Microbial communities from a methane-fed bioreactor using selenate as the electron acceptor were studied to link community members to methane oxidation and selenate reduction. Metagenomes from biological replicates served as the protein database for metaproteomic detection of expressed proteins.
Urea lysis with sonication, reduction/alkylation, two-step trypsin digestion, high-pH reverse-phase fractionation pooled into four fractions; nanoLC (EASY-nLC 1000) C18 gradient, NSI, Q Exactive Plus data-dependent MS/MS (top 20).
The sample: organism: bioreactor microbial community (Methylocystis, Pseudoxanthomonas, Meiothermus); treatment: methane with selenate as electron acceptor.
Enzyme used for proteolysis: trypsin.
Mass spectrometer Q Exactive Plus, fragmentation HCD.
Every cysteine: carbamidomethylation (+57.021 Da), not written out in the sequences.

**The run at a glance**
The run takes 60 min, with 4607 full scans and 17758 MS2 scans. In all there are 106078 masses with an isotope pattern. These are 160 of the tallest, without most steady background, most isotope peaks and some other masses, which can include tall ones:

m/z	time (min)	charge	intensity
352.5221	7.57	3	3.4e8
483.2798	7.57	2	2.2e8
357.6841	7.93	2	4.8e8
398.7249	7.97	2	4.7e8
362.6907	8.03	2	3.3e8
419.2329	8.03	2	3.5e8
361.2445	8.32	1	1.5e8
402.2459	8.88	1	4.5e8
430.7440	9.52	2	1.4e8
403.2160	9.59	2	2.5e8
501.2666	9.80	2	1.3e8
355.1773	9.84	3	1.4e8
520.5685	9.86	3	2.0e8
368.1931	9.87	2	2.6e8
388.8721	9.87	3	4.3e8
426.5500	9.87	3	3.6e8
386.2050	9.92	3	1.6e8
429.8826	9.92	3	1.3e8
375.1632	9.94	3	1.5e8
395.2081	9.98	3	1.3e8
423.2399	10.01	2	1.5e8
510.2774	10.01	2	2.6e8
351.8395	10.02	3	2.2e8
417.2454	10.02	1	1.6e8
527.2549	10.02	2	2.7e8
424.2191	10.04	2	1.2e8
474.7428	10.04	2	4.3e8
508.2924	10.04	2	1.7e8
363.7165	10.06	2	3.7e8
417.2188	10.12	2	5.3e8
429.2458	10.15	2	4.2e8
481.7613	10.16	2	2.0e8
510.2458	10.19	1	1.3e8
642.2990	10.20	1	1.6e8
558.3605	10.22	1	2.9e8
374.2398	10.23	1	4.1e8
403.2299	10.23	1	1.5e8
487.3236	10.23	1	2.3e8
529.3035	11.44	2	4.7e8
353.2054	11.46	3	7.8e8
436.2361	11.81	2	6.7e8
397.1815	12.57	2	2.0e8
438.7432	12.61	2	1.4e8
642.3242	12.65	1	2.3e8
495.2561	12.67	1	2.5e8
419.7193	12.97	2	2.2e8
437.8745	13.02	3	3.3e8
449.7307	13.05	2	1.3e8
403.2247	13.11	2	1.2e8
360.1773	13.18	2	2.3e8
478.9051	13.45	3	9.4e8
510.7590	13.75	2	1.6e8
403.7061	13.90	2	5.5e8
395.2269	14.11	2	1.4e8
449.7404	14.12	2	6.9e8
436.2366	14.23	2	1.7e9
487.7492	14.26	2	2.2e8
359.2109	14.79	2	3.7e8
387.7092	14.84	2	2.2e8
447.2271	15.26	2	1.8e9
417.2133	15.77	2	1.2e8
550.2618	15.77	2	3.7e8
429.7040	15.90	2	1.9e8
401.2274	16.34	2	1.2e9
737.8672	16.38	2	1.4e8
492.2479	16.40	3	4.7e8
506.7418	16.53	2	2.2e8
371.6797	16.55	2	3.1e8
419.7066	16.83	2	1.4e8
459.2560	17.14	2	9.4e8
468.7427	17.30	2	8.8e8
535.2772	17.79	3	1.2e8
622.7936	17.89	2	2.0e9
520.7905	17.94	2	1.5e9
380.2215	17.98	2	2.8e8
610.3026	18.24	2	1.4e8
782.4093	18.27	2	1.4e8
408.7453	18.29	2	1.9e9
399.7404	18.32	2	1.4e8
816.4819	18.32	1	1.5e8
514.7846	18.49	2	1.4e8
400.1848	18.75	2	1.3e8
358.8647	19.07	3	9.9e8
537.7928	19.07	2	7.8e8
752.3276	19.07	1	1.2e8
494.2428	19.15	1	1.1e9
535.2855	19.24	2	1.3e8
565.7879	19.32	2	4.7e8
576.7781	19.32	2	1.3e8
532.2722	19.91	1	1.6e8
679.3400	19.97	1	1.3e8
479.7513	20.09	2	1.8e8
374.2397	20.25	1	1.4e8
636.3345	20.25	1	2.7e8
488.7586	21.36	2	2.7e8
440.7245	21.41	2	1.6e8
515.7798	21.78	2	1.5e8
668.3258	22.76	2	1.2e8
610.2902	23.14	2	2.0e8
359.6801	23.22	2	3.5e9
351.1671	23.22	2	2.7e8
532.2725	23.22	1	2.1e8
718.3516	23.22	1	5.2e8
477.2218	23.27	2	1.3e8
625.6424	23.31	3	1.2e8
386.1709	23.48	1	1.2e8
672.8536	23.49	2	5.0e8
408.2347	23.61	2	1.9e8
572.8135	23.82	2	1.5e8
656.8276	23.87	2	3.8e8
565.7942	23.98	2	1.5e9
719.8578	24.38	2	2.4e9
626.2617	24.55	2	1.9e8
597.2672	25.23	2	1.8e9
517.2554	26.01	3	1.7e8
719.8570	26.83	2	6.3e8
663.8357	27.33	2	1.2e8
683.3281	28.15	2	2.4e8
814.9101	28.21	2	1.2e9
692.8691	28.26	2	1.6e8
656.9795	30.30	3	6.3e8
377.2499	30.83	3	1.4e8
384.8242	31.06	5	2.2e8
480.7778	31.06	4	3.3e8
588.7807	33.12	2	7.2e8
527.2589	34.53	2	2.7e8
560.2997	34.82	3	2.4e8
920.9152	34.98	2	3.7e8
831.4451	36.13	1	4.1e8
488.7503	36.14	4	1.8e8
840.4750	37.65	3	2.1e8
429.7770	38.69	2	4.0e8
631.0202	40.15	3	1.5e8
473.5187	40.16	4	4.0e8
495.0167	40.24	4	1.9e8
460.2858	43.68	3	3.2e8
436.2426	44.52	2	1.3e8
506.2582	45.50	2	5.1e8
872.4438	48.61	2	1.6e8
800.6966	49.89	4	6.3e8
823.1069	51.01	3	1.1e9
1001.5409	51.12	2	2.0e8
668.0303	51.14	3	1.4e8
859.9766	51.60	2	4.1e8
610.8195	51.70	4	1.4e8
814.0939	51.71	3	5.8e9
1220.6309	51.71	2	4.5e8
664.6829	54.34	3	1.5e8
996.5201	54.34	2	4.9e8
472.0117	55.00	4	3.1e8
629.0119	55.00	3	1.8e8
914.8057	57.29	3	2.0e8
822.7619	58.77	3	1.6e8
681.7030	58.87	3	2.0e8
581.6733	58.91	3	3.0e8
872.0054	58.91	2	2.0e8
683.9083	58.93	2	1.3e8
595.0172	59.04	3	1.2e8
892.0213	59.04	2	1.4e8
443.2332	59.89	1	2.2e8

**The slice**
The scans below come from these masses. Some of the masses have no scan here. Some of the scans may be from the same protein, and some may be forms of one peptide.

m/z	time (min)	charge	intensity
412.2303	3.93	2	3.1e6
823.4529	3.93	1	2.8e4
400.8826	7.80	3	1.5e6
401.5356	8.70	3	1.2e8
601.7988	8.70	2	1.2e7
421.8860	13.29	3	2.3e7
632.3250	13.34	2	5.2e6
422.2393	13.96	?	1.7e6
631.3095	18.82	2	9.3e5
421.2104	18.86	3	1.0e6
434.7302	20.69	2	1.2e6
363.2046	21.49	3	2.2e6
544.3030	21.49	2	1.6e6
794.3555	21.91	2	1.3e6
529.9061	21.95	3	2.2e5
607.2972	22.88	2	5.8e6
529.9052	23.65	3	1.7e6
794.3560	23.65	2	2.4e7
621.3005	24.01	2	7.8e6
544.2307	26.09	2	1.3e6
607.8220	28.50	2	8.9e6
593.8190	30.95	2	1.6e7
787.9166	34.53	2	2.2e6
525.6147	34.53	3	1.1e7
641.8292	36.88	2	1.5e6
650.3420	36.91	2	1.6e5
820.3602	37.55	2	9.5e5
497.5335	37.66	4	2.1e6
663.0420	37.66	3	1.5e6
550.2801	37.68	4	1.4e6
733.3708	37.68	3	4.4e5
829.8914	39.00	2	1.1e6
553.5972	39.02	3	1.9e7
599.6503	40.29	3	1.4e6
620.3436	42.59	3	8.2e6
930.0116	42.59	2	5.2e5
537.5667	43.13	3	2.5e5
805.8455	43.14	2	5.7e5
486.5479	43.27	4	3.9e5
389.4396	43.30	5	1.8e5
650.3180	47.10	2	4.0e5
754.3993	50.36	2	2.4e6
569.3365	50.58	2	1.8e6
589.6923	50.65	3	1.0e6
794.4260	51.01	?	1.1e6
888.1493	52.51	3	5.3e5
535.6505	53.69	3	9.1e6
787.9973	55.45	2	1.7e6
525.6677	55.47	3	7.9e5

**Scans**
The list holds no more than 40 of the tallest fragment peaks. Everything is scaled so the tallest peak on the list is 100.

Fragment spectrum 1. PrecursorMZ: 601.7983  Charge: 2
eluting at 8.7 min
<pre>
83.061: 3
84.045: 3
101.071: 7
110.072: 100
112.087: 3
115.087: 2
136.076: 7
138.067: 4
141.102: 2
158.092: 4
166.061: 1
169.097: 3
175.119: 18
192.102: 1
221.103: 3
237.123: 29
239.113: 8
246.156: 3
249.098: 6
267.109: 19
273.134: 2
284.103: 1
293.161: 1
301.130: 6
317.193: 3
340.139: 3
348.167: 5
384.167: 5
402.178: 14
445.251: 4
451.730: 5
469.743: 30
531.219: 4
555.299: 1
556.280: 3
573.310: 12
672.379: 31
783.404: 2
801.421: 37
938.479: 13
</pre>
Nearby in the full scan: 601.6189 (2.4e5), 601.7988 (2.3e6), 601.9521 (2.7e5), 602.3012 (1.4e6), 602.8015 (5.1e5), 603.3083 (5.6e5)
Call: TYHEVQQAAR (confidence 0.99)
From: Succinate--CoA ligase [ADP-forming] subunit beta (sucC, A0ABX6EIR5, Methylocystis rosea)
Fragment assignments:
y(1): 175.119
y(2): 246.156
y(3): 317.193
y(4): 445.251
y(5): 573.310
y(6): 672.379
y(7): 801.421
y(8): 938.479
y(8)^2: 469.743
b(3): 402.178
b(4): 531.219
y(1)-17: 158.092
y(5)-17: 556.280
y(7)-18: 783.404
b(3)-18: 384.167
a(2): 237.123
int. HE-28: 239.113
int. HE-18: 249.098
int. HE: 267.109
int. YH-28: 273.134
int. YH: 301.130
immonium E-18: 84.045
immonium Q: 101.071
immonium H: 110.072
immonium R-17: 112.087
immonium Y: 136.076

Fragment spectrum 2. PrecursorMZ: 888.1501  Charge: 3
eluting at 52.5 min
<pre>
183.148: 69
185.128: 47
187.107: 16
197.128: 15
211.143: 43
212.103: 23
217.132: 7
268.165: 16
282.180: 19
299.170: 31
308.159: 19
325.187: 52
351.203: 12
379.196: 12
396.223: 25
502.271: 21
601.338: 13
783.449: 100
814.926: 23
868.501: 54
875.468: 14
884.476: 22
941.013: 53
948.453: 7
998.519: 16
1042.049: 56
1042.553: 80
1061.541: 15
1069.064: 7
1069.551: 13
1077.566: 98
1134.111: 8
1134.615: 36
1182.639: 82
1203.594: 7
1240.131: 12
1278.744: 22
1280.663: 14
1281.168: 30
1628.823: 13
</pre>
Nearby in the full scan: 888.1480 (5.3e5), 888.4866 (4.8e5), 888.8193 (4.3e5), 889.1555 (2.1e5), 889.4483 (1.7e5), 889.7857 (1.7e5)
Call: LANPIASDLSDMRPSLLPGLVAAANR (confidence 0.99)
From: Phenylalanine--tRNA ligase beta subunit (pheT, A0A9W6GSD9, Methylocystis echinoides)
Fragment assignments:
y(5): 502.271
y(6): 601.338
y(9): 868.501
y(13): 1278.744
y(15)^2: 783.449
y(17)^2: 884.476
y(18)^2: 941.013
y(20)^2: 1042.049
y(21)^2: 1077.566
y(22)^2: 1134.111
y(23)^2: 1182.639
b(2): 185.128
b(3): 299.170
b(4): 396.223
y(17)-18^2: 875.468
y(21)-17^2: 1069.064
b(4)-17: 379.196
int. PI-28: 183.148
int. PI: 211.143
int. NP: 212.103
int. LPG: 268.165
int. PIA: 282.180
int. NPI: 325.187
y(20)^2+i: 1042.553

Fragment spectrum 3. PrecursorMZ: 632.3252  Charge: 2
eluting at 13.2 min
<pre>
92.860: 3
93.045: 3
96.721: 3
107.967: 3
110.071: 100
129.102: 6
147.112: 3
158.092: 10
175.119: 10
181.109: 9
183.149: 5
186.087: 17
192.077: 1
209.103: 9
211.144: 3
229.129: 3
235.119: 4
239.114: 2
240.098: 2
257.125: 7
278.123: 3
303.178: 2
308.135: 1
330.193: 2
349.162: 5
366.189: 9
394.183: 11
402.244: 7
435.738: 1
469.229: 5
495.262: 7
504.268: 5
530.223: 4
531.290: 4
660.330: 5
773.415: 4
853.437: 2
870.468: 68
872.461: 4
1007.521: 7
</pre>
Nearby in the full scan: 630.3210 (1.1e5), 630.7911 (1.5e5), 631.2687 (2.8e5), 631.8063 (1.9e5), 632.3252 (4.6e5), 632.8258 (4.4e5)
Call: NAAHPIEEVGAR (confidence 0.99)
From: Ketol-acid reductoisomerase (NADP(+)) (ilvC, A0A9W6GR54, Methylocystis echinoides)
Fragment assignments:
y(1): 175.119
y(3): 303.178
y(4): 402.244
y(5): 531.290
y(6): 660.330
y(7): 773.415
y(8): 870.468
y(8)^2: 435.738
y(9): 1007.521
y(9)^2: 504.268
b(2): 186.087
b(3): 257.125
b(4): 394.183
y(8)-17: 853.437
y(9)-18^2: 495.262
b(3)-18: 239.114
b(3)-17: 240.098
a(2): 158.092
a(3): 229.129
a(4): 366.189
int. AH-28: 181.109
int. PI-28: 183.149
int. AH: 209.103
int. PI: 211.144
int. HP: 235.119
int. PIEE: 469.229
immonium H: 110.071

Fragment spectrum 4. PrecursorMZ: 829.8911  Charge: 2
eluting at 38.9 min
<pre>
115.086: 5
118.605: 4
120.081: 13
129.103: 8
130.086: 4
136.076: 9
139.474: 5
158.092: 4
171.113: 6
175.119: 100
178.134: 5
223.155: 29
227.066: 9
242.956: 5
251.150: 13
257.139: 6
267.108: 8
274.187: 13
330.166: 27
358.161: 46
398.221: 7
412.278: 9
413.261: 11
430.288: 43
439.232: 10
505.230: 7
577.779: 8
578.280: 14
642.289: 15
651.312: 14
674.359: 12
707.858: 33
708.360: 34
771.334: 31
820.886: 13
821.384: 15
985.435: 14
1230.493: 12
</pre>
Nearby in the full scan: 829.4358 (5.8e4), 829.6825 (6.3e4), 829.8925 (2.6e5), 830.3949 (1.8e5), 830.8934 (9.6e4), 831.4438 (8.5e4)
Call: (ac)-SDIFHEVDEDVRR (confidence 0.99)
From: Tetratricopeptide repeat protein (F7D13_15775, A0ABX6ELY0, Methylocystis rosea)
Fragment assignments:
y(1): 175.119
y(3): 430.288
y(5): 674.359
y(9)^2: 577.779
y(10)^2: 651.312
y(11)^2: 707.858
b(3): 358.161
b(4): 505.230
b(5): 642.289
b(6): 771.334
b(8): 985.435
y(1)-17: 158.092
y(3)-18: 412.278
y(3)-17: 413.261
b(2)-18: 227.066
a(3): 330.166
p-18^2: 820.886
p-17^2: 821.384
int. HE: 267.108
int. IFH: 398.221
immonium F: 120.081
y(11)^2+i: 708.360

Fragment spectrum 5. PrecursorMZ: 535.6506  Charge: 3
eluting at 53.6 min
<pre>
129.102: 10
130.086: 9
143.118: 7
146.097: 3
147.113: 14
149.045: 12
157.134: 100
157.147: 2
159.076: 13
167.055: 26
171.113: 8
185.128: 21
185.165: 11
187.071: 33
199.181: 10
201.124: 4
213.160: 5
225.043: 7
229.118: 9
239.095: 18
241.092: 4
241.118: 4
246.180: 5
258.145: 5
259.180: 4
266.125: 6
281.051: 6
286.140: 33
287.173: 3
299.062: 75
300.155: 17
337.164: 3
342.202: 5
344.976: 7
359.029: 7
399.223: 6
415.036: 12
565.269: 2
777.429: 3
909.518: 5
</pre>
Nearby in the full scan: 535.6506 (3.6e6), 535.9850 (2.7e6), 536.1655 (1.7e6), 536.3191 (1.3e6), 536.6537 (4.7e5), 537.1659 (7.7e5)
Call: ALDAVLLDLAHQVVK (confidence 0.90)
From: Arginine biosynthesis bifunctional protein ArgJ (argJ, A0ABX6EEW3, Methylocystis rosea)
Fragment assignments:
y(1): 147.113
y(2): 246.180
y(8): 909.518
b(2): 185.128
b(3): 300.155
y(1)-18: 129.102
y(1)-17: 130.086
a(2): 157.134
int. DAV: 286.140
int. AHQ: 337.164
int. LLD: 342.202
int. LDAV: 399.223

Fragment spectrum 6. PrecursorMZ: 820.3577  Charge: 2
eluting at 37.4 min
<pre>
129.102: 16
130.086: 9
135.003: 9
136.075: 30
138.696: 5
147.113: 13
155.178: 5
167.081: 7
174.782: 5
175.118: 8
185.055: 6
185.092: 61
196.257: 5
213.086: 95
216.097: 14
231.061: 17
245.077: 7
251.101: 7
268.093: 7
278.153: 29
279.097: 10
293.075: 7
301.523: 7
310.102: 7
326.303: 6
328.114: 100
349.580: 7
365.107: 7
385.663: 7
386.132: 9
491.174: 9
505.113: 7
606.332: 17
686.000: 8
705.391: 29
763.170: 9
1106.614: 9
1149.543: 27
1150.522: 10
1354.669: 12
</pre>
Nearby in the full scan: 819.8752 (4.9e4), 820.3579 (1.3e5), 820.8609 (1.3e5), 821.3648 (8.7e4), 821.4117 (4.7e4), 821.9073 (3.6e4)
Call: DPDYDEAEVSQIMK (confidence 0.99)
From: Arginine biosynthesis bifunctional protein ArgJ (argJ, A0ABX6EEW3, Methylocystis rosea)
Fragment assignments:
y(1): 147.113
y(2): 278.153
y(5): 606.332
y(6): 705.391
y(10): 1149.543
b(2): 213.086
b(3): 328.114
b(4): 491.174
y(1)-18: 129.102
y(1)-17: 130.086
b(3)-18: 310.102
a(2): 185.092
int. SQ: 216.097
int. DE: 245.077
int. DY-28: 251.101
int. DY: 279.097
immonium Y: 136.075

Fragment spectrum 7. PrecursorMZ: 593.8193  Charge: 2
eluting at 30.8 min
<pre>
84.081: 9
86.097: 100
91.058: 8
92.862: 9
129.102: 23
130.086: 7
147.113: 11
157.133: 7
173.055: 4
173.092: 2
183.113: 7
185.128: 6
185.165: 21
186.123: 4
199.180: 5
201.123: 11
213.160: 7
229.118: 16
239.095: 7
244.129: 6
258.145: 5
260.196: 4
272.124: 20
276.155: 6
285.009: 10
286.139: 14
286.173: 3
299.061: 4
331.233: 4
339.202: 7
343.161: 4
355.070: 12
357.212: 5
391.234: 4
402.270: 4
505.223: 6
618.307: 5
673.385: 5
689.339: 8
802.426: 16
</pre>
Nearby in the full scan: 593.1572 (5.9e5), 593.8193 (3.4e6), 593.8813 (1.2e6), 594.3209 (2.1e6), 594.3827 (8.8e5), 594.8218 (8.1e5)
Call: LDGVEGDVAALK (confidence 0.99)
From: S-layer protein (slpA, A0A511R3S7, Meiothermus hypogaeus)
Fragment assignments:
y(1): 147.113
y(2): 260.196
y(3): 331.233
y(4): 402.270
y(7): 673.385
y(8): 802.426
b(2): 229.118
b(3): 286.139
y(1)-18: 129.102
y(1)-17: 130.086
a(2): 201.123
a(3): 258.145
int. AL-28: 157.133
int. DG: 173.055
int. AL: 185.128
int. DGV: 272.124
int. GVEG: 343.161
immonium K-17: 84.081
immonium L/I: 86.097

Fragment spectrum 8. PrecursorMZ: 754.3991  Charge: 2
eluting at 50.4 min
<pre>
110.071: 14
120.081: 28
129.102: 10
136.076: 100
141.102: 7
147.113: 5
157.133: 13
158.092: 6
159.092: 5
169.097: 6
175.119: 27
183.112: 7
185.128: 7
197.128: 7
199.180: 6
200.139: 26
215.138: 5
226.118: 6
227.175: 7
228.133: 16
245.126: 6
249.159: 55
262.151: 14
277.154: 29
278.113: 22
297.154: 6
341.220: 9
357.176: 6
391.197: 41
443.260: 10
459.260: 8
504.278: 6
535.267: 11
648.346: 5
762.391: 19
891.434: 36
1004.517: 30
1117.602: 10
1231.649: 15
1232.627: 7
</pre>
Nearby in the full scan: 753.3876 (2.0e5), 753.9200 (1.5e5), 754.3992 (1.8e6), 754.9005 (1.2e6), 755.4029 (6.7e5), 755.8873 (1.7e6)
Call: LYNLLENLCISR (confidence 0.99)
From: Protease HtpX (htpX, A0A9W6GPK5, Methylocystis echinoides)
Fragment assignments:
y(1): 175.119
y(2): 262.151
y(4): 535.267
y(5): 648.346
y(6): 762.391
y(7): 891.434
y(8): 1004.517
y(9): 1117.602
y(10): 1231.649
b(2): 277.154
b(3): 391.197
b(4): 504.278
y(1)-17: 158.092
y(2)-17: 245.126
a(2): 249.159
int. LL-28: 199.180
int. NL-28: 200.139
int. LL: 227.175
int. NL: 228.133
int. YN: 278.113
int. NLL: 341.220
int. LEN: 357.176
immonium Y: 136.076

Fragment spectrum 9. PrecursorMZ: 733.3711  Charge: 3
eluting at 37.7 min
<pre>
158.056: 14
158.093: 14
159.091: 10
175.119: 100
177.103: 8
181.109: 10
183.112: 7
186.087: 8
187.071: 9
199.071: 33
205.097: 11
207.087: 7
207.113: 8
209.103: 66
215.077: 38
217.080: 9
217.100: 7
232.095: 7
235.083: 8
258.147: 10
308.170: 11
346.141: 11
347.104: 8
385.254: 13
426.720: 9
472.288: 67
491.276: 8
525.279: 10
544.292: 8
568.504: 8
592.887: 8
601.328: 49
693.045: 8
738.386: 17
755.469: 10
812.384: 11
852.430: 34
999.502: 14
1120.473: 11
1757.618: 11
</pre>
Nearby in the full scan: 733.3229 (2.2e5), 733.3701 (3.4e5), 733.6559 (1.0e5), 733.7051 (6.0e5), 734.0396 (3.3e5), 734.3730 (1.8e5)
Call: ESFGLHASSGILFNHESPLR (confidence 0.90)
From: GDP-mannose 4,6-dehydratase (gmd, A0A3G8M7U0, Methylocystis rosea)
Fragment assignments:
y(1): 175.119
y(3): 385.254
y(4): 472.288
y(5): 601.328
y(6): 738.386
y(7): 852.430
y(7)^2: 426.720
y(8): 999.502
b(2): 217.080
y(1)-17: 158.093
b(2)-18: 199.071
b(3)-18: 346.141
int. FG-28: 177.103
int. HA-28: 181.109
int. FG: 205.097
int. HA: 209.103
int. GLH: 308.170

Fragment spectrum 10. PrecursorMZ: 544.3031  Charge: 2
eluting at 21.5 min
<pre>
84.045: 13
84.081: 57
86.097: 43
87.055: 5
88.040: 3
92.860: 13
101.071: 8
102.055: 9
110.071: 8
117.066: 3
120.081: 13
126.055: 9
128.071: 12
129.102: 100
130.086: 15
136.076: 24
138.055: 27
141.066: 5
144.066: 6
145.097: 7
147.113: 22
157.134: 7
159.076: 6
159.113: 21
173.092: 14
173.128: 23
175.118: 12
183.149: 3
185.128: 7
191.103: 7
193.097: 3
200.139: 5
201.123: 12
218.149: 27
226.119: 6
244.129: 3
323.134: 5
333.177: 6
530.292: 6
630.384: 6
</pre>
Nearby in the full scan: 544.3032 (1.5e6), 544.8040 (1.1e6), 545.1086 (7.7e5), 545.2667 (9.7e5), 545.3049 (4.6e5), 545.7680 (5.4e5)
Call: DDKVLALDAK (confidence 0.90)
From: Succinate--CoA ligase [ADP-forming] subunit beta (sucC, A0ABX6EIR5, Methylocystis rosea)
Fragment assignments:
y(1): 147.113
y(2): 218.149
y(3): 333.177
y(6): 630.384
y(1)-18: 129.102
y(1)-17: 130.086
y(2)-18: 200.139
y(2)-17: 201.123
a(1): 88.040
immonium K-17: 84.081
immonium L/I: 86.097

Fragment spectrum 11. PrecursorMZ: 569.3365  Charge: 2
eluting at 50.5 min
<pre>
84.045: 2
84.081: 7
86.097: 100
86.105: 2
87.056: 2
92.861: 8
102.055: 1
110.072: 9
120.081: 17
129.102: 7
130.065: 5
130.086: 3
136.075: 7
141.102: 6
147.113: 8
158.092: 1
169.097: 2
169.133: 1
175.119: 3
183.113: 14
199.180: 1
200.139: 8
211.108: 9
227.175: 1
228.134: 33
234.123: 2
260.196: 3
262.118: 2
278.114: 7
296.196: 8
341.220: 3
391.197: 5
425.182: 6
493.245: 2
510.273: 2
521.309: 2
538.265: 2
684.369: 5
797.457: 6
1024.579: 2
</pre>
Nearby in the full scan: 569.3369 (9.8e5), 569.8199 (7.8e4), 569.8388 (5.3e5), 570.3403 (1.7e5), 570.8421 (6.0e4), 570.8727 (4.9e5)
Call: no reliable match

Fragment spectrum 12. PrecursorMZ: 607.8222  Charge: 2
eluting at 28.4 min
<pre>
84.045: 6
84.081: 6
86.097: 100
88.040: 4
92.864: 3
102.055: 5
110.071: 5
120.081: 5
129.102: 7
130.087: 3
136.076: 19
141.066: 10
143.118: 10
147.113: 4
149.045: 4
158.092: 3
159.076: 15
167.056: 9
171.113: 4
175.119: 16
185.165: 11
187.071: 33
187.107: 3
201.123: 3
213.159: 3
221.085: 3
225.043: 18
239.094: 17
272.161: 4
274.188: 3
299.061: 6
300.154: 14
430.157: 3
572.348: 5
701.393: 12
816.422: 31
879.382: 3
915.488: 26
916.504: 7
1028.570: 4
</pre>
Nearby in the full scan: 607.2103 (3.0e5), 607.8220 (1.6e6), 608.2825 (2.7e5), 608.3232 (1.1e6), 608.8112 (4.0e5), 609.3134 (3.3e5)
Call: GEIVDENALVR (confidence 0.99)
From: D-glycerate dehydrogenase (LMG27198_03100, A0A9W6GQQ7, Methylocystis echinoides)
Fragment assignments:
y(1): 175.119
y(2): 274.188
y(5): 572.348
y(6): 701.393
y(7): 816.422
y(8): 915.488
y(9): 1028.570
b(2): 187.071
b(3): 300.154
y(1)-17: 158.092
a(2): 159.076
a(3): 272.161
int. IV-28: 185.165
int. IV: 213.159
int. DENA: 430.157
immonium E-18: 84.045
immonium L/I: 86.097
immonium D: 88.040
immonium E: 102.055

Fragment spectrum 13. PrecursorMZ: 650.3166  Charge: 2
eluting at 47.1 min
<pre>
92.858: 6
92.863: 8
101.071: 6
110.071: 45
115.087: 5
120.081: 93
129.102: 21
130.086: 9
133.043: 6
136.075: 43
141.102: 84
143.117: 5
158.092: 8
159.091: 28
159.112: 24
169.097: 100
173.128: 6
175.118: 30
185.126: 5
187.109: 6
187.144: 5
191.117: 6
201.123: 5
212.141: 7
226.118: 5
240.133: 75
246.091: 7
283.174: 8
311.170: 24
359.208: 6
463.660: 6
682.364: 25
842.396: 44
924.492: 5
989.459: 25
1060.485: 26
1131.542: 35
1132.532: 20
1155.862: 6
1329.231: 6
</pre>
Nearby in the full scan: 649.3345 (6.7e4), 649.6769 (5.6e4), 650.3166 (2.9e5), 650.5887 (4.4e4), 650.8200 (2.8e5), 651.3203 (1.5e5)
Call: APAAFCGVFGFR (confidence 0.99)
From: Amidase (F7D13_15065, A0ABX6EKC9, Methylocystis rosea)
Fragment assignments:
y(1): 175.118
y(6): 682.364
y(7): 842.396
y(8): 989.459
y(10): 1131.542
b(2): 169.097
b(3): 240.133
b(4): 311.170
y(1)-17: 158.092
a(2): 141.102
a(3): 212.141
a(4): 283.174
immonium F: 120.081
immonium C(cam): 133.043

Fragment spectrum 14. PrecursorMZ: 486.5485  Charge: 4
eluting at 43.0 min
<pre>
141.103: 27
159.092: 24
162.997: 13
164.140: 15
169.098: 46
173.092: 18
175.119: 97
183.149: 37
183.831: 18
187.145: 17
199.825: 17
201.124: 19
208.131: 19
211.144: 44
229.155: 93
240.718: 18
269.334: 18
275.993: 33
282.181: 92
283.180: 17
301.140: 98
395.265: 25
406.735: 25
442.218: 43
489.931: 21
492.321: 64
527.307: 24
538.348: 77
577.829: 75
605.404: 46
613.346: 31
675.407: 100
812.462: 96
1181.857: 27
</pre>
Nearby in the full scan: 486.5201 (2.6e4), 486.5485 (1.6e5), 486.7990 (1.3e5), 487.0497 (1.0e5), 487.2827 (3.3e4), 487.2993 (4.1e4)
Call: IPIPALLATAAVHHHLIR (confidence 0.99)
From: Glutamate synthase [NADPH] large chain (LMG27198_20000, A0A9W6LRY4, Methylocystis echinoides)
Fragment assignments:
y(1): 175.119
y(4): 538.348
y(5): 675.407
y(6): 812.462
y(6)^2: 406.735
y(9)^2: 527.307
y(10)^2: 577.829
y(11)^2: 613.346
b(2): 211.144
b(5): 492.321
b(6): 605.404
a(2): 183.149
int. PA-28: 141.103
int. PA: 169.098
int. AT: 173.092
int. IPA: 282.181
int. IPAL: 395.265

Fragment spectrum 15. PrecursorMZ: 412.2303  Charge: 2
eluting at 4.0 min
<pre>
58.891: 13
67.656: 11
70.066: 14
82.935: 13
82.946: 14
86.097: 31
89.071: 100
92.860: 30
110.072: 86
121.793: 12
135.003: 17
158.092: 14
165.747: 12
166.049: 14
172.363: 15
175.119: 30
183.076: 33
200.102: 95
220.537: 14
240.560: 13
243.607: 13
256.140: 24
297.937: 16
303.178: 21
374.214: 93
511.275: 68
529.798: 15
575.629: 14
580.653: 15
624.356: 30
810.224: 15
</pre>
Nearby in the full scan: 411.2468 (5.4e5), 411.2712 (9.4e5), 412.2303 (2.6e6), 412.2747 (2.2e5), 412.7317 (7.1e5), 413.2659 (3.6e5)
Call: AQIHAGAR (confidence 0.90)
From: Succinate--CoA ligase [ADP-forming] subunit beta (sucC, A0ABX6EIR5, Methylocystis rosea)
Fragment assignments:
y(1): 175.119
y(3): 303.178
y(4): 374.214
y(5): 511.275
y(5)^2: 256.140
y(6): 624.356
b(2): 200.102
y(1)-17: 158.092
b(2)-17: 183.076
immonium L/I: 86.097
immonium H: 110.072

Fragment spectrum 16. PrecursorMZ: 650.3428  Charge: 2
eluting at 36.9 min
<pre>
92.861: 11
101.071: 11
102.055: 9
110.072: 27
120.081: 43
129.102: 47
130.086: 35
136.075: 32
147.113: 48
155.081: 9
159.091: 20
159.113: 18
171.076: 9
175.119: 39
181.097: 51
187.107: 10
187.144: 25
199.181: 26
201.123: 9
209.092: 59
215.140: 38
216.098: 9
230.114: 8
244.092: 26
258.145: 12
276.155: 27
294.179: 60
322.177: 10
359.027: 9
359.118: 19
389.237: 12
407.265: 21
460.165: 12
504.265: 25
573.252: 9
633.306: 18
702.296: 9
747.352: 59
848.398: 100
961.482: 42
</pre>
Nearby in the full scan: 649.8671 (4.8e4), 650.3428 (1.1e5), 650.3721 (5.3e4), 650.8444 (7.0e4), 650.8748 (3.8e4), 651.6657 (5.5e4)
Call: QPILTNEDLEK (confidence 0.99)
From: Glutamate synthase [NADPH] large chain (LMG27198_20000, A0A9W6LRY4, Methylocystis echinoides)
Fragment assignments:
y(1): 147.113
y(2): 276.155
y(3): 389.237
y(4): 504.265
y(5): 633.306
y(6): 747.352
y(7): 848.398
y(8): 961.482
y(1)-18: 129.102
y(1)-17: 130.086
y(2)-18: 258.145
b(2)-17: 209.092
b(3)-17: 322.177
a(1): 101.071
int. LT-28: 187.144
int. LT: 215.140
int. TN: 216.098
int. NE: 244.092
int. NED: 359.118
int. TNED: 460.165
immonium E: 102.055

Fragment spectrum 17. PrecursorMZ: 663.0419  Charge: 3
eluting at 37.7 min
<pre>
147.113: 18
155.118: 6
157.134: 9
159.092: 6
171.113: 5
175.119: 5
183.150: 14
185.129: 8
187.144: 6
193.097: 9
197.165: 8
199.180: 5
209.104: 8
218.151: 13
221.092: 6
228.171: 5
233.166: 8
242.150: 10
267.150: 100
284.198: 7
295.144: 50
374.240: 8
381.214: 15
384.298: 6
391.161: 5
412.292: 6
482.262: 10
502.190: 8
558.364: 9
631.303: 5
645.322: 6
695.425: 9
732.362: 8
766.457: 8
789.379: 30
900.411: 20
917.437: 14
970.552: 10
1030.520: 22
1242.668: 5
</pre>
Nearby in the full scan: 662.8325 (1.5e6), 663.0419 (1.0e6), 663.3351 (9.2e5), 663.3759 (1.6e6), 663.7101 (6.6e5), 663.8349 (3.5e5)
Call: KVAIIGYGSQGFAHALNLK (confidence 0.99)
From: Ketol-acid reductoisomerase (NADP(+)) (ilvC, A0A9W6GR54, Methylocystis echinoides)
Fragment assignments:
y(1): 147.113
y(3): 374.240
y(5): 558.364
y(6): 695.425
y(7): 766.457
y(9): 970.552
y(12): 1242.668
b(2): 228.171
b(4): 412.292
a(4): 384.298

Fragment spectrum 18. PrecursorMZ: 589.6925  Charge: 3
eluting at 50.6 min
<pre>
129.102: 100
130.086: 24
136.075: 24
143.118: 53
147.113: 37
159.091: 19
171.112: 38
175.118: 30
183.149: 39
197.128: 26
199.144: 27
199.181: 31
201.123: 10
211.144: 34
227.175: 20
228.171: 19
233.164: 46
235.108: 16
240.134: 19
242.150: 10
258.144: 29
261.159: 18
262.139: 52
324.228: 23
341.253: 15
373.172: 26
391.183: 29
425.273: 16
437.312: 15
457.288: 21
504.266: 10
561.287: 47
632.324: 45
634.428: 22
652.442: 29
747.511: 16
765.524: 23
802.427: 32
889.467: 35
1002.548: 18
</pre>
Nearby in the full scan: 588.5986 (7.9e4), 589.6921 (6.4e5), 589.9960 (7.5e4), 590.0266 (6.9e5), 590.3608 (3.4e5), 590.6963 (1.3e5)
Call: VKTPILILSGLAGIEDK (confidence 0.99)
From: Cell cycle response regulator CtrA (LMG27198_16220, A0A9W6LRH8, Methylocystis echinoides)
Fragment assignments:
y(1): 147.113
y(2): 262.139
y(3): 391.183
y(4): 504.266
y(5): 561.287
y(6): 632.324
y(8): 802.427
y(9): 889.467
y(10): 1002.548
b(2): 228.171
b(6): 652.442
b(7): 765.524
y(1)-18: 129.102
y(1)-17: 130.086
y(3)-18: 373.172
b(2)-17: 211.144
b(6)-18: 634.428
b(7)-18: 747.511
int. GL-28: 143.118
int. GL: 171.112
int. IL-28: 199.181
int. LS: 201.123
int. IL: 227.175
int. LSG-18: 240.134
int. GLA: 242.150
int. LSG: 258.144
int. PIL: 324.228
int. TPIL: 425.273
int. PILI: 437.312

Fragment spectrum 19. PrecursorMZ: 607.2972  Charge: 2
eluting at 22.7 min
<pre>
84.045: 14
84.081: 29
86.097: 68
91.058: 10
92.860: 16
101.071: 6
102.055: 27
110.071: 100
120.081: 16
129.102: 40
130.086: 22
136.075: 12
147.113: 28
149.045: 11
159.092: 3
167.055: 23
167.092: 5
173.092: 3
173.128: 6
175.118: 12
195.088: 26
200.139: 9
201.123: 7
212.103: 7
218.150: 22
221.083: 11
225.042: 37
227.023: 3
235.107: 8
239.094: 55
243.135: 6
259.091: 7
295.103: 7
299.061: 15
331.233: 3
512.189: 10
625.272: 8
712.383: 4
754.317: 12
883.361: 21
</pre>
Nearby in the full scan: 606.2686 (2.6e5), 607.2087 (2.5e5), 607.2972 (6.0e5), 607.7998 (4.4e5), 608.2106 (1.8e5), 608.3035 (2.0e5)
Call: unassigned

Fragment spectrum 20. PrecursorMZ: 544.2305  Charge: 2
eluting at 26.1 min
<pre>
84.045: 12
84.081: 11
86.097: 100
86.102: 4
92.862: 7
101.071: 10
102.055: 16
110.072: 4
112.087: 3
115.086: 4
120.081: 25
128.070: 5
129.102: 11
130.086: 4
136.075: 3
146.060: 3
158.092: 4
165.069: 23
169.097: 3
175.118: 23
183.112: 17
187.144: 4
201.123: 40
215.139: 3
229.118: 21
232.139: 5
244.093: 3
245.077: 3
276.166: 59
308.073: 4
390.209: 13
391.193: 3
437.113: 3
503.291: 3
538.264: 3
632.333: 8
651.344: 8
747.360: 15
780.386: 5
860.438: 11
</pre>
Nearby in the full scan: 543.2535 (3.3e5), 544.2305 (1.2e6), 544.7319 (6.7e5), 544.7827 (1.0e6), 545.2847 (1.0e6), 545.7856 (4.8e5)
Call: M(ox)CELFDTR (confidence 0.99)
From: D-glycerate dehydrogenase (LMG27198_03100, A0A9W6GQQ7, Methylocystis echinoides)
Fragment assignments:
y(1): 175.118
y(2): 276.166
y(3): 391.193
y(4): 538.264
y(5): 651.344
y(6): 780.386
b(2): 308.073
b(3): 437.113
y(1)-17: 158.092
immonium E-18: 84.045
immonium L/I: 86.097
immonium E: 102.055
immonium R-17: 112.087
immonium F: 120.081

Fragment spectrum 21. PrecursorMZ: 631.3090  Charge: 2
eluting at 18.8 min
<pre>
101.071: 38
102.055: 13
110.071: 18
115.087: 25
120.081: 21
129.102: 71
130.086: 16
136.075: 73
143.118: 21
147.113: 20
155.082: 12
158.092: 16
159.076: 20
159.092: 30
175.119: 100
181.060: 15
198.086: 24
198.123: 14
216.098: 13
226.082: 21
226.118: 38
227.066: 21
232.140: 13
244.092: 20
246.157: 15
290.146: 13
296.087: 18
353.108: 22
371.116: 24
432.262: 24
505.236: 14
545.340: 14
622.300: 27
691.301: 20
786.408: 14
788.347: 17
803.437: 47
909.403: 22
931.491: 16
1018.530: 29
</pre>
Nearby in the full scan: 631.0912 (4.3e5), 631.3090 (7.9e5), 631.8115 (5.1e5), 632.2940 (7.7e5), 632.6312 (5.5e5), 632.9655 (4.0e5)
Call: QDSGAGNSLGSIR (confidence 0.99)
From: Murein L,D-transpeptidase (LMG27198_11240, A0A9W6GS82, Methylocystis echinoides)
Fragment assignments:
y(1): 175.119
y(5): 545.340
y(8): 803.437
y(10): 931.491
y(11): 1018.530
b(2): 244.092
y(1)-17: 158.092
y(8)-17: 786.408
b(2)-18: 226.082
b(2)-17: 227.066
b(4)-17: 371.116
a(1): 101.071
a(2): 216.098
p-18^2: 622.300

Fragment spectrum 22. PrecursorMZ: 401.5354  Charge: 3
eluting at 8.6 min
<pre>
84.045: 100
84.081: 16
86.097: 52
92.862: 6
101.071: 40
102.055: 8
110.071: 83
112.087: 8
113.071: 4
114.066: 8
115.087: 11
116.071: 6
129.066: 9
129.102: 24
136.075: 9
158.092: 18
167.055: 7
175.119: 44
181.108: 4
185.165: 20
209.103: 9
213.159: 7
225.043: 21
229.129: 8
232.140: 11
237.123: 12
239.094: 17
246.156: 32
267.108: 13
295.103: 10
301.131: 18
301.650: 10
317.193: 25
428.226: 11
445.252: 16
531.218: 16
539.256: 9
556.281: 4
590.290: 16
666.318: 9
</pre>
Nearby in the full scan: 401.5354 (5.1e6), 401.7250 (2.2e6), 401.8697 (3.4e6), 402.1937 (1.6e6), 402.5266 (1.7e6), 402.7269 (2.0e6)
Same neutral mass as scan 1, at another charge and at about the same time. Shared peaks include scan 1's b(4), y(1), y(2), y(3) and y(4).
Call: TYHEVQQAAR (confidence 0.99)
From: Succinate--CoA ligase [ADP-forming] subunit beta (sucC, A0ABX6EIR5, Methylocystis rosea)
Fragment assignments:
y(1): 175.119
y(2): 246.156
y(3): 317.193
y(4): 445.252
b(4): 531.218
y(1)-17: 158.092
y(2)-17: 229.129
y(4)-17: 428.226
y(5)-17: 556.281
a(2): 237.123
immonium E-18: 84.045
immonium Q: 101.071
immonium E: 102.055
immonium H: 110.071
immonium R-17: 112.087
immonium Y: 136.075

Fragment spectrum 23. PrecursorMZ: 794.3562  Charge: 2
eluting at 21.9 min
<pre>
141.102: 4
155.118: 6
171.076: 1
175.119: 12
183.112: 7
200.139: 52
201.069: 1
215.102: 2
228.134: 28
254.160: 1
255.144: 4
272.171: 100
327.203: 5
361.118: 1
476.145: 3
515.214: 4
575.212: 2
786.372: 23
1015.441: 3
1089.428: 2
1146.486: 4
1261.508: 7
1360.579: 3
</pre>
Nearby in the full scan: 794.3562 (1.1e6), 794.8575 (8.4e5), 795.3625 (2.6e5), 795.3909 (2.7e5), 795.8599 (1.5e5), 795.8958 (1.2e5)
Call: NIVDMNDPSQSDPR (confidence 0.99)
From: Succinate--CoA ligase [ADP-forming] subunit beta (sucC, A0ABX6EIR5, Methylocystis rosea)
Fragment assignments:
y(1): 175.119
y(2): 272.171
y(7): 786.372
y(9): 1015.441
y(10): 1146.486
y(11): 1261.508
y(12): 1360.579
b(2): 228.134
b(3): 327.203
y(2)-18: 254.160
y(2)-17: 255.144
a(2): 200.139
int. VD: 215.102
int. DMN: 361.118
int. DMND: 476.145

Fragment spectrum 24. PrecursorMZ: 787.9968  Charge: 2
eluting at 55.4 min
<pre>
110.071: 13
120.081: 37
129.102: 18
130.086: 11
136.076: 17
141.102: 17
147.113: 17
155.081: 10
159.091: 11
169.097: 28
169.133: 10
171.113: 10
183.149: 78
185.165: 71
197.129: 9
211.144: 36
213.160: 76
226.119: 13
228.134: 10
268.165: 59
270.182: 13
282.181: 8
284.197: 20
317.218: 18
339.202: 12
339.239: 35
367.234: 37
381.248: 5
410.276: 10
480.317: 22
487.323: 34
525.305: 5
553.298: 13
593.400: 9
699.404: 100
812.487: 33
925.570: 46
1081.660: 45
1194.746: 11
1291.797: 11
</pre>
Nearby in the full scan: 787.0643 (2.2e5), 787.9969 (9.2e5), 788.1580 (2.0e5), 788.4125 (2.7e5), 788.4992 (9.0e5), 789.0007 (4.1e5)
Call: VIAPLGVLLPN(deam)GLGLK (confidence 0.98)
From: Invasion associated locus B family protein (LMG27198_34450, A0A9W6GWM9, Methylocystis echinoides)
Fragment assignments:
y(1): 147.113
y(3): 317.218
y(5): 487.323
y(7): 699.404
y(8): 812.487
y(9): 925.570
y(11): 1081.660
y(12): 1194.746
y(13): 1291.797
b(2): 213.160
b(3): 284.197
b(4): 381.248
y(1)-18: 129.102
y(1)-17: 130.086
a(2): 185.165
int. AP-28: 141.102
int. AP: 169.097
int. LG: 171.113
int. PL-28: 183.149
int. PL: 211.144
int. GLG: 228.134
int. PLG: 268.165
int. LGV: 270.182
int. IAP: 282.181
int. APLG: 339.202
int. PLGV: 367.234
int. PLGVL: 480.317
int. PN(deam)GLGL: 553.298
int. PLGVLL: 593.400

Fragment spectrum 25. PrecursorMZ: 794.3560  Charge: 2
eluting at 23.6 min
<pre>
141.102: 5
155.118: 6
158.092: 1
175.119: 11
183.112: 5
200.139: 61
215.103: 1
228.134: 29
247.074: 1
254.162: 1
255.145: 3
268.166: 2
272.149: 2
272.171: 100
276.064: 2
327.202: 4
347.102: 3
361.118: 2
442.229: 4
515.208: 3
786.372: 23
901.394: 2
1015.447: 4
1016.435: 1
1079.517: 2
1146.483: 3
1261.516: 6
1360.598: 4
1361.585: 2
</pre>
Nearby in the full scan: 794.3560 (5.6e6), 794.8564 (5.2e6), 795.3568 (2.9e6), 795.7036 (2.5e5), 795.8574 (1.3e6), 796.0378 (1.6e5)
Same precursor as scan 23, but 2 min later. The peaks in common include that scan's b(2), b(3), y(1), y(2), y(7), y(9), y(10) and y(11).
Call: NIVDMNDPSQSDPR (confidence 0.99)
From: Succinate--CoA ligase [ADP-forming] subunit beta (sucC, A0ABX6EIR5, Methylocystis rosea)
Fragment assignments:
y(1): 175.119
y(2): 272.171
y(7): 786.372
y(8): 901.394
y(9): 1015.447
y(10): 1146.483
y(11): 1261.516
b(2): 228.134
b(3): 327.202
b(4): 442.229
y(1)-17: 158.092
y(2)-18: 254.162
y(2)-17: 255.145
a(2): 200.139
int. VD: 215.103
int. DM: 247.074
int. DMN: 361.118
int. PSQSD: 515.208

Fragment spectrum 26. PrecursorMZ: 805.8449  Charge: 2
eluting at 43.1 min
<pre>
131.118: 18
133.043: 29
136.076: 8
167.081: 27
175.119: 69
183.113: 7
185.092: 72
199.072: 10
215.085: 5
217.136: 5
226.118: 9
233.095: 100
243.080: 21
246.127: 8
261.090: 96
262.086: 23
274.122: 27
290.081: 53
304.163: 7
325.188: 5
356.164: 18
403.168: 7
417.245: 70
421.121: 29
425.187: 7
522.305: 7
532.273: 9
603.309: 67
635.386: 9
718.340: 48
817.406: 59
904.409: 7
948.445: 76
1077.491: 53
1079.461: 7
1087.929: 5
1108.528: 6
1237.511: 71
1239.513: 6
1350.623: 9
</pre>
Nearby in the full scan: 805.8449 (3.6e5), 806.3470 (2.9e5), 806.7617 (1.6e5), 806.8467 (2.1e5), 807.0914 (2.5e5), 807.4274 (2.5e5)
Call: EMICEMVDADLER (confidence 0.99)
From: GDP-mannose 4,6-dehydratase (gmd, A0A3G8M7U0, Methylocystis rosea)
Fragment assignments:
y(1): 175.119
y(2): 304.163
y(3): 417.245
y(4): 532.273
y(5): 603.309
y(6): 718.340
y(7): 817.406
y(8): 948.445
y(9): 1077.491
y(10): 1237.511
b(2): 261.090
b(2)-18: 243.080
b(3)-18: 356.164
a(2): 233.095
int. IC-28: 246.127
int. CE-28: 262.086
int. IC: 274.122
int. CE: 290.081
int. ICE: 403.168
int. CEM: 421.121
immonium C(cam): 133.043

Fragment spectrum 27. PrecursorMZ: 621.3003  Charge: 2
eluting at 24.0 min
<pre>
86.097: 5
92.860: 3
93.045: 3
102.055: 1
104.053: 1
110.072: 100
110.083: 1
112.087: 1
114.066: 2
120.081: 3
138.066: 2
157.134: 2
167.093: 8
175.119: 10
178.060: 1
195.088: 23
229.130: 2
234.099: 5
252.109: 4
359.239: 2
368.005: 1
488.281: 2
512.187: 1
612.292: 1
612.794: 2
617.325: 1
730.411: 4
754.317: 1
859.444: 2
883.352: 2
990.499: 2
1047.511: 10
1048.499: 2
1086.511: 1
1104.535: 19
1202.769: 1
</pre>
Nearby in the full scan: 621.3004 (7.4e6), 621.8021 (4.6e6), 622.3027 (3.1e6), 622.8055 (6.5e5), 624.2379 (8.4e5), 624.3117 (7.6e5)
Call: unassigned

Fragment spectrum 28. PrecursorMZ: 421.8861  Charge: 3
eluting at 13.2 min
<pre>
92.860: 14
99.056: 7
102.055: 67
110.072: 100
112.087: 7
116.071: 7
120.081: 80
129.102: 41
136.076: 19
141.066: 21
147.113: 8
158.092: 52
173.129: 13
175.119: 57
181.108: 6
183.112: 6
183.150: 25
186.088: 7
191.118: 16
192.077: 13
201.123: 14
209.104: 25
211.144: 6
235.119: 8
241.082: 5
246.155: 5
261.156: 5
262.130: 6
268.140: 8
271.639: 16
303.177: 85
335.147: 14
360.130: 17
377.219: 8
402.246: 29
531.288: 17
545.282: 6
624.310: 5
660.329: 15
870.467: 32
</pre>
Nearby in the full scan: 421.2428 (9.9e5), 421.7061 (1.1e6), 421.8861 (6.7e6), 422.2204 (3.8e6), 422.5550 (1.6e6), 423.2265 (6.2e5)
Same neutral mass as scan 3, in a different charge state and at about the same time. Recurring here: that scan's b(2), y(1), y(3), y(4), y(5), y(6) and y(8).
Call: NAAHPIEEVGAR (confidence 0.99)
From: Ketol-acid reductoisomerase (NADP(+)) (ilvC, A0A9W6GR54, Methylocystis echinoides)
Fragment assignments:
y(1): 175.119
y(2): 246.155
y(3): 303.177
y(4): 402.246
y(5): 531.288
y(6): 660.329
y(8): 870.467
b(2): 186.088
a(2): 158.092
int. AH-28: 181.108
int. PI-28: 183.150
int. AH: 209.104
int. PI: 211.144
int. HP: 235.119
immonium E: 102.055
immonium H: 110.072
immonium R-17: 112.087

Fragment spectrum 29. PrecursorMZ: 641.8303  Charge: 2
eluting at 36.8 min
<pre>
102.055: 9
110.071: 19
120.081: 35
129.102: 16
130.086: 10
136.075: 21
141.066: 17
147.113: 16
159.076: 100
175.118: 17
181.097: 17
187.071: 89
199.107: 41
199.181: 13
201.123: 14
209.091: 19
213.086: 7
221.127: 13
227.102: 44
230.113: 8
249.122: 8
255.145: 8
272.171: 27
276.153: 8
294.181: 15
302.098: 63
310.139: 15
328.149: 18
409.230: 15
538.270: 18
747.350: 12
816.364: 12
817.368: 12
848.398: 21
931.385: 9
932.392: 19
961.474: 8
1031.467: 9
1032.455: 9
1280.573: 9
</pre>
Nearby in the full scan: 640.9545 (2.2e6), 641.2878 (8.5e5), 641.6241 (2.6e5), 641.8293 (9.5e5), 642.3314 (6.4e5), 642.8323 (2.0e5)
Relative to scan 16, this peptide measures about 17.03 Da lighter. The peaks in common include that scan's y(1), y(2), y(6), y(7) and y(8).
Call: (pyro)-QPILTNEDLEK (confidence 0.99)
From: Glutamate synthase [NADPH] large chain (LMG27198_20000, A0A9W6LRY4, Methylocystis echinoides)
Fragment assignments:
y(1): 147.113
y(2): 276.153
y(6): 747.350
y(7): 848.398
y(8): 961.474
b(2): 209.091
y(1)-18: 129.102
y(1)-17: 130.086
a(2): 181.097
a(3): 294.181
immonium E: 102.055

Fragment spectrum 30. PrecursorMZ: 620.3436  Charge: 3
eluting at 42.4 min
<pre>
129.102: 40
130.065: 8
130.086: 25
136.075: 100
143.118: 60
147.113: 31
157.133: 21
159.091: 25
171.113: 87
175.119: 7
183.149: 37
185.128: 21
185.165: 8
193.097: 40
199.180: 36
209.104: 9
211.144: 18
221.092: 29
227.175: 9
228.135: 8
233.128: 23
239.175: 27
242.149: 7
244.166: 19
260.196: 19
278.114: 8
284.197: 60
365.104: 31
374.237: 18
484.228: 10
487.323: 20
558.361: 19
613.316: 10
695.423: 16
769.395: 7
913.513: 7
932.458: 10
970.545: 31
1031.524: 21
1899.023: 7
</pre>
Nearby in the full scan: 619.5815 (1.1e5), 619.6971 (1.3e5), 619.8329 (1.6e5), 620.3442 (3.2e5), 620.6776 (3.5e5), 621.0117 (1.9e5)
Against scan 17, this peptide measures about 128.09 Da lighter. Shared peaks include scan 17's y(1), y(3), y(5), y(6) and y(9). Shifted by that mass: scan 17's b(4) to 284.197 (b(3) here).
Call: VAIIGYGSQGFAHALNLK (confidence 0.99)
From: Ketol-acid reductoisomerase (NADP(+)) (ilvC, A0A9W6GR54, Methylocystis echinoides)
Fragment assignments:
y(1): 147.113
y(2): 260.196
y(3): 374.237
y(4): 487.323
y(4)^2: 244.166
y(5): 558.361
y(6): 695.423
y(9): 970.545
b(2): 171.113
b(3): 284.197
y(1)-18: 129.102
y(1)-17: 130.086
y(12)-17^2: 613.316
a(2): 143.118
int. AI-28: 157.133
int. AI: 185.128
int. GY-28: 193.097
int. II-28: 199.180
int. AH: 209.104
int. GY: 221.092
int. II: 227.175
int. LN: 228.135
int. GYG: 278.114
immonium Y: 136.075

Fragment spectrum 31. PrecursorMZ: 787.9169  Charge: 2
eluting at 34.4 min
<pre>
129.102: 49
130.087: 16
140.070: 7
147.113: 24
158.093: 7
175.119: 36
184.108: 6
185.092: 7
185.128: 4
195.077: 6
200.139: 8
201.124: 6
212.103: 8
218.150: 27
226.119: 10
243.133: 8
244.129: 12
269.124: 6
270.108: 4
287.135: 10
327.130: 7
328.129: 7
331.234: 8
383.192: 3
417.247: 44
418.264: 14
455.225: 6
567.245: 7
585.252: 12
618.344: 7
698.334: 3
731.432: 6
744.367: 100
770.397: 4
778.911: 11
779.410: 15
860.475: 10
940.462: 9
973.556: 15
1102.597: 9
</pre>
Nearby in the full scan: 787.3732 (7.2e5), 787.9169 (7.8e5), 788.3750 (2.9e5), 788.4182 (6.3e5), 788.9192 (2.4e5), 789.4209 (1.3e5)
Call: QTDKELELAESLAK (confidence 0.99)
From: Nitrogenase iron protein (nifH, A0A9W6GWD4, Methylocystis echinoides)
Fragment assignments:
y(1): 147.113
y(2): 218.150
y(3): 331.234
y(4): 418.264
y(6): 618.344
y(7): 731.432
y(8): 860.475
y(9): 973.556
y(10): 1102.597
y(1)-18: 129.102
y(1)-17: 130.087
y(2)-18: 200.139
y(2)-17: 201.124
b(2)-18: 212.103
b(3)-18: 327.130
b(4)-18: 455.225
b(5)-17: 585.252
b(6)-17: 698.334
b(8)-17: 940.462
p-18^2: 778.911
p-17^2: 779.410

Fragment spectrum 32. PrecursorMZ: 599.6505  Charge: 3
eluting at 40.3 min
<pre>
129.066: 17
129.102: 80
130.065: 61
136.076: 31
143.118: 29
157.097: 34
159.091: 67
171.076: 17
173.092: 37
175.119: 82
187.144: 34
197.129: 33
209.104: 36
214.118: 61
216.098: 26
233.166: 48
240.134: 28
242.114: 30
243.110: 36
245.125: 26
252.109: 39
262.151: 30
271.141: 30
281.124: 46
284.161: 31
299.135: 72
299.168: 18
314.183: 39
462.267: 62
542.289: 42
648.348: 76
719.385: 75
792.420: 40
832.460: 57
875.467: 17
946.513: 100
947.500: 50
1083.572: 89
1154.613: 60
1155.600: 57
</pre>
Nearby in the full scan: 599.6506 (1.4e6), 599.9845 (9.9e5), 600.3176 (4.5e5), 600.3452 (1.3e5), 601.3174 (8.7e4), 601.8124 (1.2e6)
Call: GGVGASTLAHNLAWSISR (confidence 0.99)
From: Pilus assembly protein (ctpF, A0A9W6GVK3, Methylocystis echinoides)
Fragment assignments:
y(1): 175.119
y(2): 262.151
y(4): 462.267
y(5): 648.348
y(6): 719.385
y(8): 946.513
y(9): 1083.572
y(9)^2: 542.289
y(10): 1154.613
y(15)^2: 792.420
b(3): 214.118
b(4): 271.141
y(2)-17: 245.125
int. GA: 129.066
int. GV-28: 129.102
int. GV: 157.097
int. AH: 209.104
int. GAS: 216.098
int. HN: 252.109
immonium W: 159.091

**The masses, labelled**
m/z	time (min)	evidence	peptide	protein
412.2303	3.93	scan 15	AQIHAGAR	sucC
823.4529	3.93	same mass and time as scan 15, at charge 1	AQIHAGAR	sucC
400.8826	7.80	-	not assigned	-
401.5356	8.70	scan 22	TYHEVQQAAR	sucC
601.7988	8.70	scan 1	TYHEVQQAAR	sucC
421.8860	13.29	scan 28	NAAHPIEEVGAR	ilvC
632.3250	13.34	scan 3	NAAHPIEEVGAR	ilvC
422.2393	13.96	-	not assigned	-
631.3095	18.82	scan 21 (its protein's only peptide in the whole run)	QDSGAGNSLGSIR	Murein L,D-transpeptidase (A0A9W6GS82) (rests on one peptide)
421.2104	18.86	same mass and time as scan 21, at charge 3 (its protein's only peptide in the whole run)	QDSGAGNSLGSIR	Murein L,D-transpeptidase (A0A9W6GS82) (rests on one peptide)
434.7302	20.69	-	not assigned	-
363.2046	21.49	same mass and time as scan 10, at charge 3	DDKVLALDAK	sucC
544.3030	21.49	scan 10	DDKVLALDAK	sucC
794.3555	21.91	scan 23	NIVDMNDPSQSDPR	sucC
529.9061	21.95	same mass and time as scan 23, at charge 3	NIVDMNDPSQSDPR	sucC
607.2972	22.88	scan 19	not assigned	-
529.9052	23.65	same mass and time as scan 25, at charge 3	NIVDMNDPSQSDPR	sucC
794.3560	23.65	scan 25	NIVDMNDPSQSDPR	sucC
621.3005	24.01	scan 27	not assigned	-
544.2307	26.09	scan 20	M(ox)CELFDTR	D-glycerate dehydrogenase (A0A9W6GQQ7)
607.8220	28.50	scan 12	GEIVDENALVR	D-glycerate dehydrogenase (A0A9W6GQQ7)
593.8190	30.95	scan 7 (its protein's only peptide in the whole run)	LDGVEGDVAALK	slpA (rests on one peptide)
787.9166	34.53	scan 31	QTDKELELAESLAK	nifH
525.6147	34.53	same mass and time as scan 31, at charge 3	QTDKELELAESLAK	nifH
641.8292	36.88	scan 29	(pyro)-QPILTNEDLEK	Glutamate synthase [NADPH] large chain (A0A9W6LRY4)
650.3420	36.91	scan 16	QPILTNEDLEK	Glutamate synthase [NADPH] large chain (A0A9W6LRY4)
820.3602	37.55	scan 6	DPDYDEAEVSQIMK	argJ
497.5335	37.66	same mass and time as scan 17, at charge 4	KVAIIGYGSQGFAHALNLK	ilvC
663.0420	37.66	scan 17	KVAIIGYGSQGFAHALNLK	ilvC
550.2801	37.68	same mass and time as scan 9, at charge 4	ESFGLHASSGILFNHESPLR	gmd
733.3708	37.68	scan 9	ESFGLHASSGILFNHESPLR	gmd
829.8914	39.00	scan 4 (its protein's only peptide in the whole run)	(ac)-SDIFHEVDEDVRR	Tetratricopeptide repeat protein (A0ABX6ELY0) (rests on one peptide)
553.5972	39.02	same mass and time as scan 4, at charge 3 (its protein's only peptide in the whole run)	(ac)-SDIFHEVDEDVRR	Tetratricopeptide repeat protein (A0ABX6ELY0) (rests on one peptide)
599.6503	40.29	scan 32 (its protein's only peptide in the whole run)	GGVGASTLAHNLAWSISR	ctpF (rests on one peptide)
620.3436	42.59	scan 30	VAIIGYGSQGFAHALNLK	ilvC
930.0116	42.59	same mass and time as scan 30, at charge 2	VAIIGYGSQGFAHALNLK	ilvC
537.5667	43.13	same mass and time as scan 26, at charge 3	EMICEMVDADLER	gmd
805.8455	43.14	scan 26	EMICEMVDADLER	gmd
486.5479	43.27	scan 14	IPIPALLATAAVHHHLIR	Glutamate synthase [NADPH] large chain (A0A9W6LRY4)
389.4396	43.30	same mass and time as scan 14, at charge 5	IPIPALLATAAVHHHLIR	Glutamate synthase [NADPH] large chain (A0A9W6LRY4)
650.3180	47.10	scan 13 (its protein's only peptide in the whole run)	APAAFCGVFGFR	Amidase (A0ABX6EKC9) (rests on one peptide)
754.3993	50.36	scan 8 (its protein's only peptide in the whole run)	LYNLLENLCISR	htpX (rests on one peptide)
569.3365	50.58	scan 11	not assigned	-
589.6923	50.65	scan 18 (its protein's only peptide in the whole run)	VKTPILILSGLAGIEDK	Cell cycle response regulator CtrA (A0A9W6LRH8) (rests on one peptide)
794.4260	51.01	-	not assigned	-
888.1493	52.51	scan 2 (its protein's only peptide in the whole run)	LANPIASDLSDMRPSLLPGLVAAANR	pheT (rests on one peptide)
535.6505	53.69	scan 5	ALDAVLLDLAHQVVK	argJ
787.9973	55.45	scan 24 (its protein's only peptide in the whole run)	VIAPLGVLLPN(deam)GLGLK	Invasion associated locus B family protein (A0A9W6GWM9) (rests on one peptide)
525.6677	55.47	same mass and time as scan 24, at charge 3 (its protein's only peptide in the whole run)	VIAPLGVLLPN(deam)GLGLK	Invasion associated locus B family protein (A0A9W6GWM9) (rests on one peptide)

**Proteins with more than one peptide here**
- Scans 1, 10, 15, 22, 23 and 25: 4 peptides of Succinate--CoA ligase [ADP-forming] subunit beta (sucC, A0ABX6EIR5, Methylocystis rosea). These scans cover residues 47-54, 65-74, 206-215 and 228-241 of its 390 residues.
- Scans 3, 17, 28 and 30: 3 peptides of Ketol-acid reductoisomerase (NADP(+)) (ilvC, A0A9W6GR54, Methylocystis echinoides). These scans cover residues 18-36 and 309-320 of its 339 residues.
- Scans 5 and 6: 2 peptides of Arginine biosynthesis bifunctional protein ArgJ (argJ, A0ABX6EEW3, Methylocystis rosea). These scans cover residues 270-284 and 365-378 of its 415 residues.
- Scans 9 and 26: 2 peptides of GDP-mannose 4,6-dehydratase (gmd, A0A3G8M7U0, Methylocystis rosea). These scans cover residues 168-187 and 309-321 of its 327 residues.
- Scans 12 and 20: 2 peptides of D-glycerate dehydrogenase (LMG27198_03100, A0A9W6GQQ7, Methylocystis echinoides). These scans cover residues 22-29 and 244-254 of its 331 residues.
- Scans 14, 16 and 29: 2 peptides of Glutamate synthase [NADPH] large chain (LMG27198_20000, A0A9W6LRY4, Methylocystis echinoides). These scans cover residues 588-598 and 661-678 of its 1566 residues.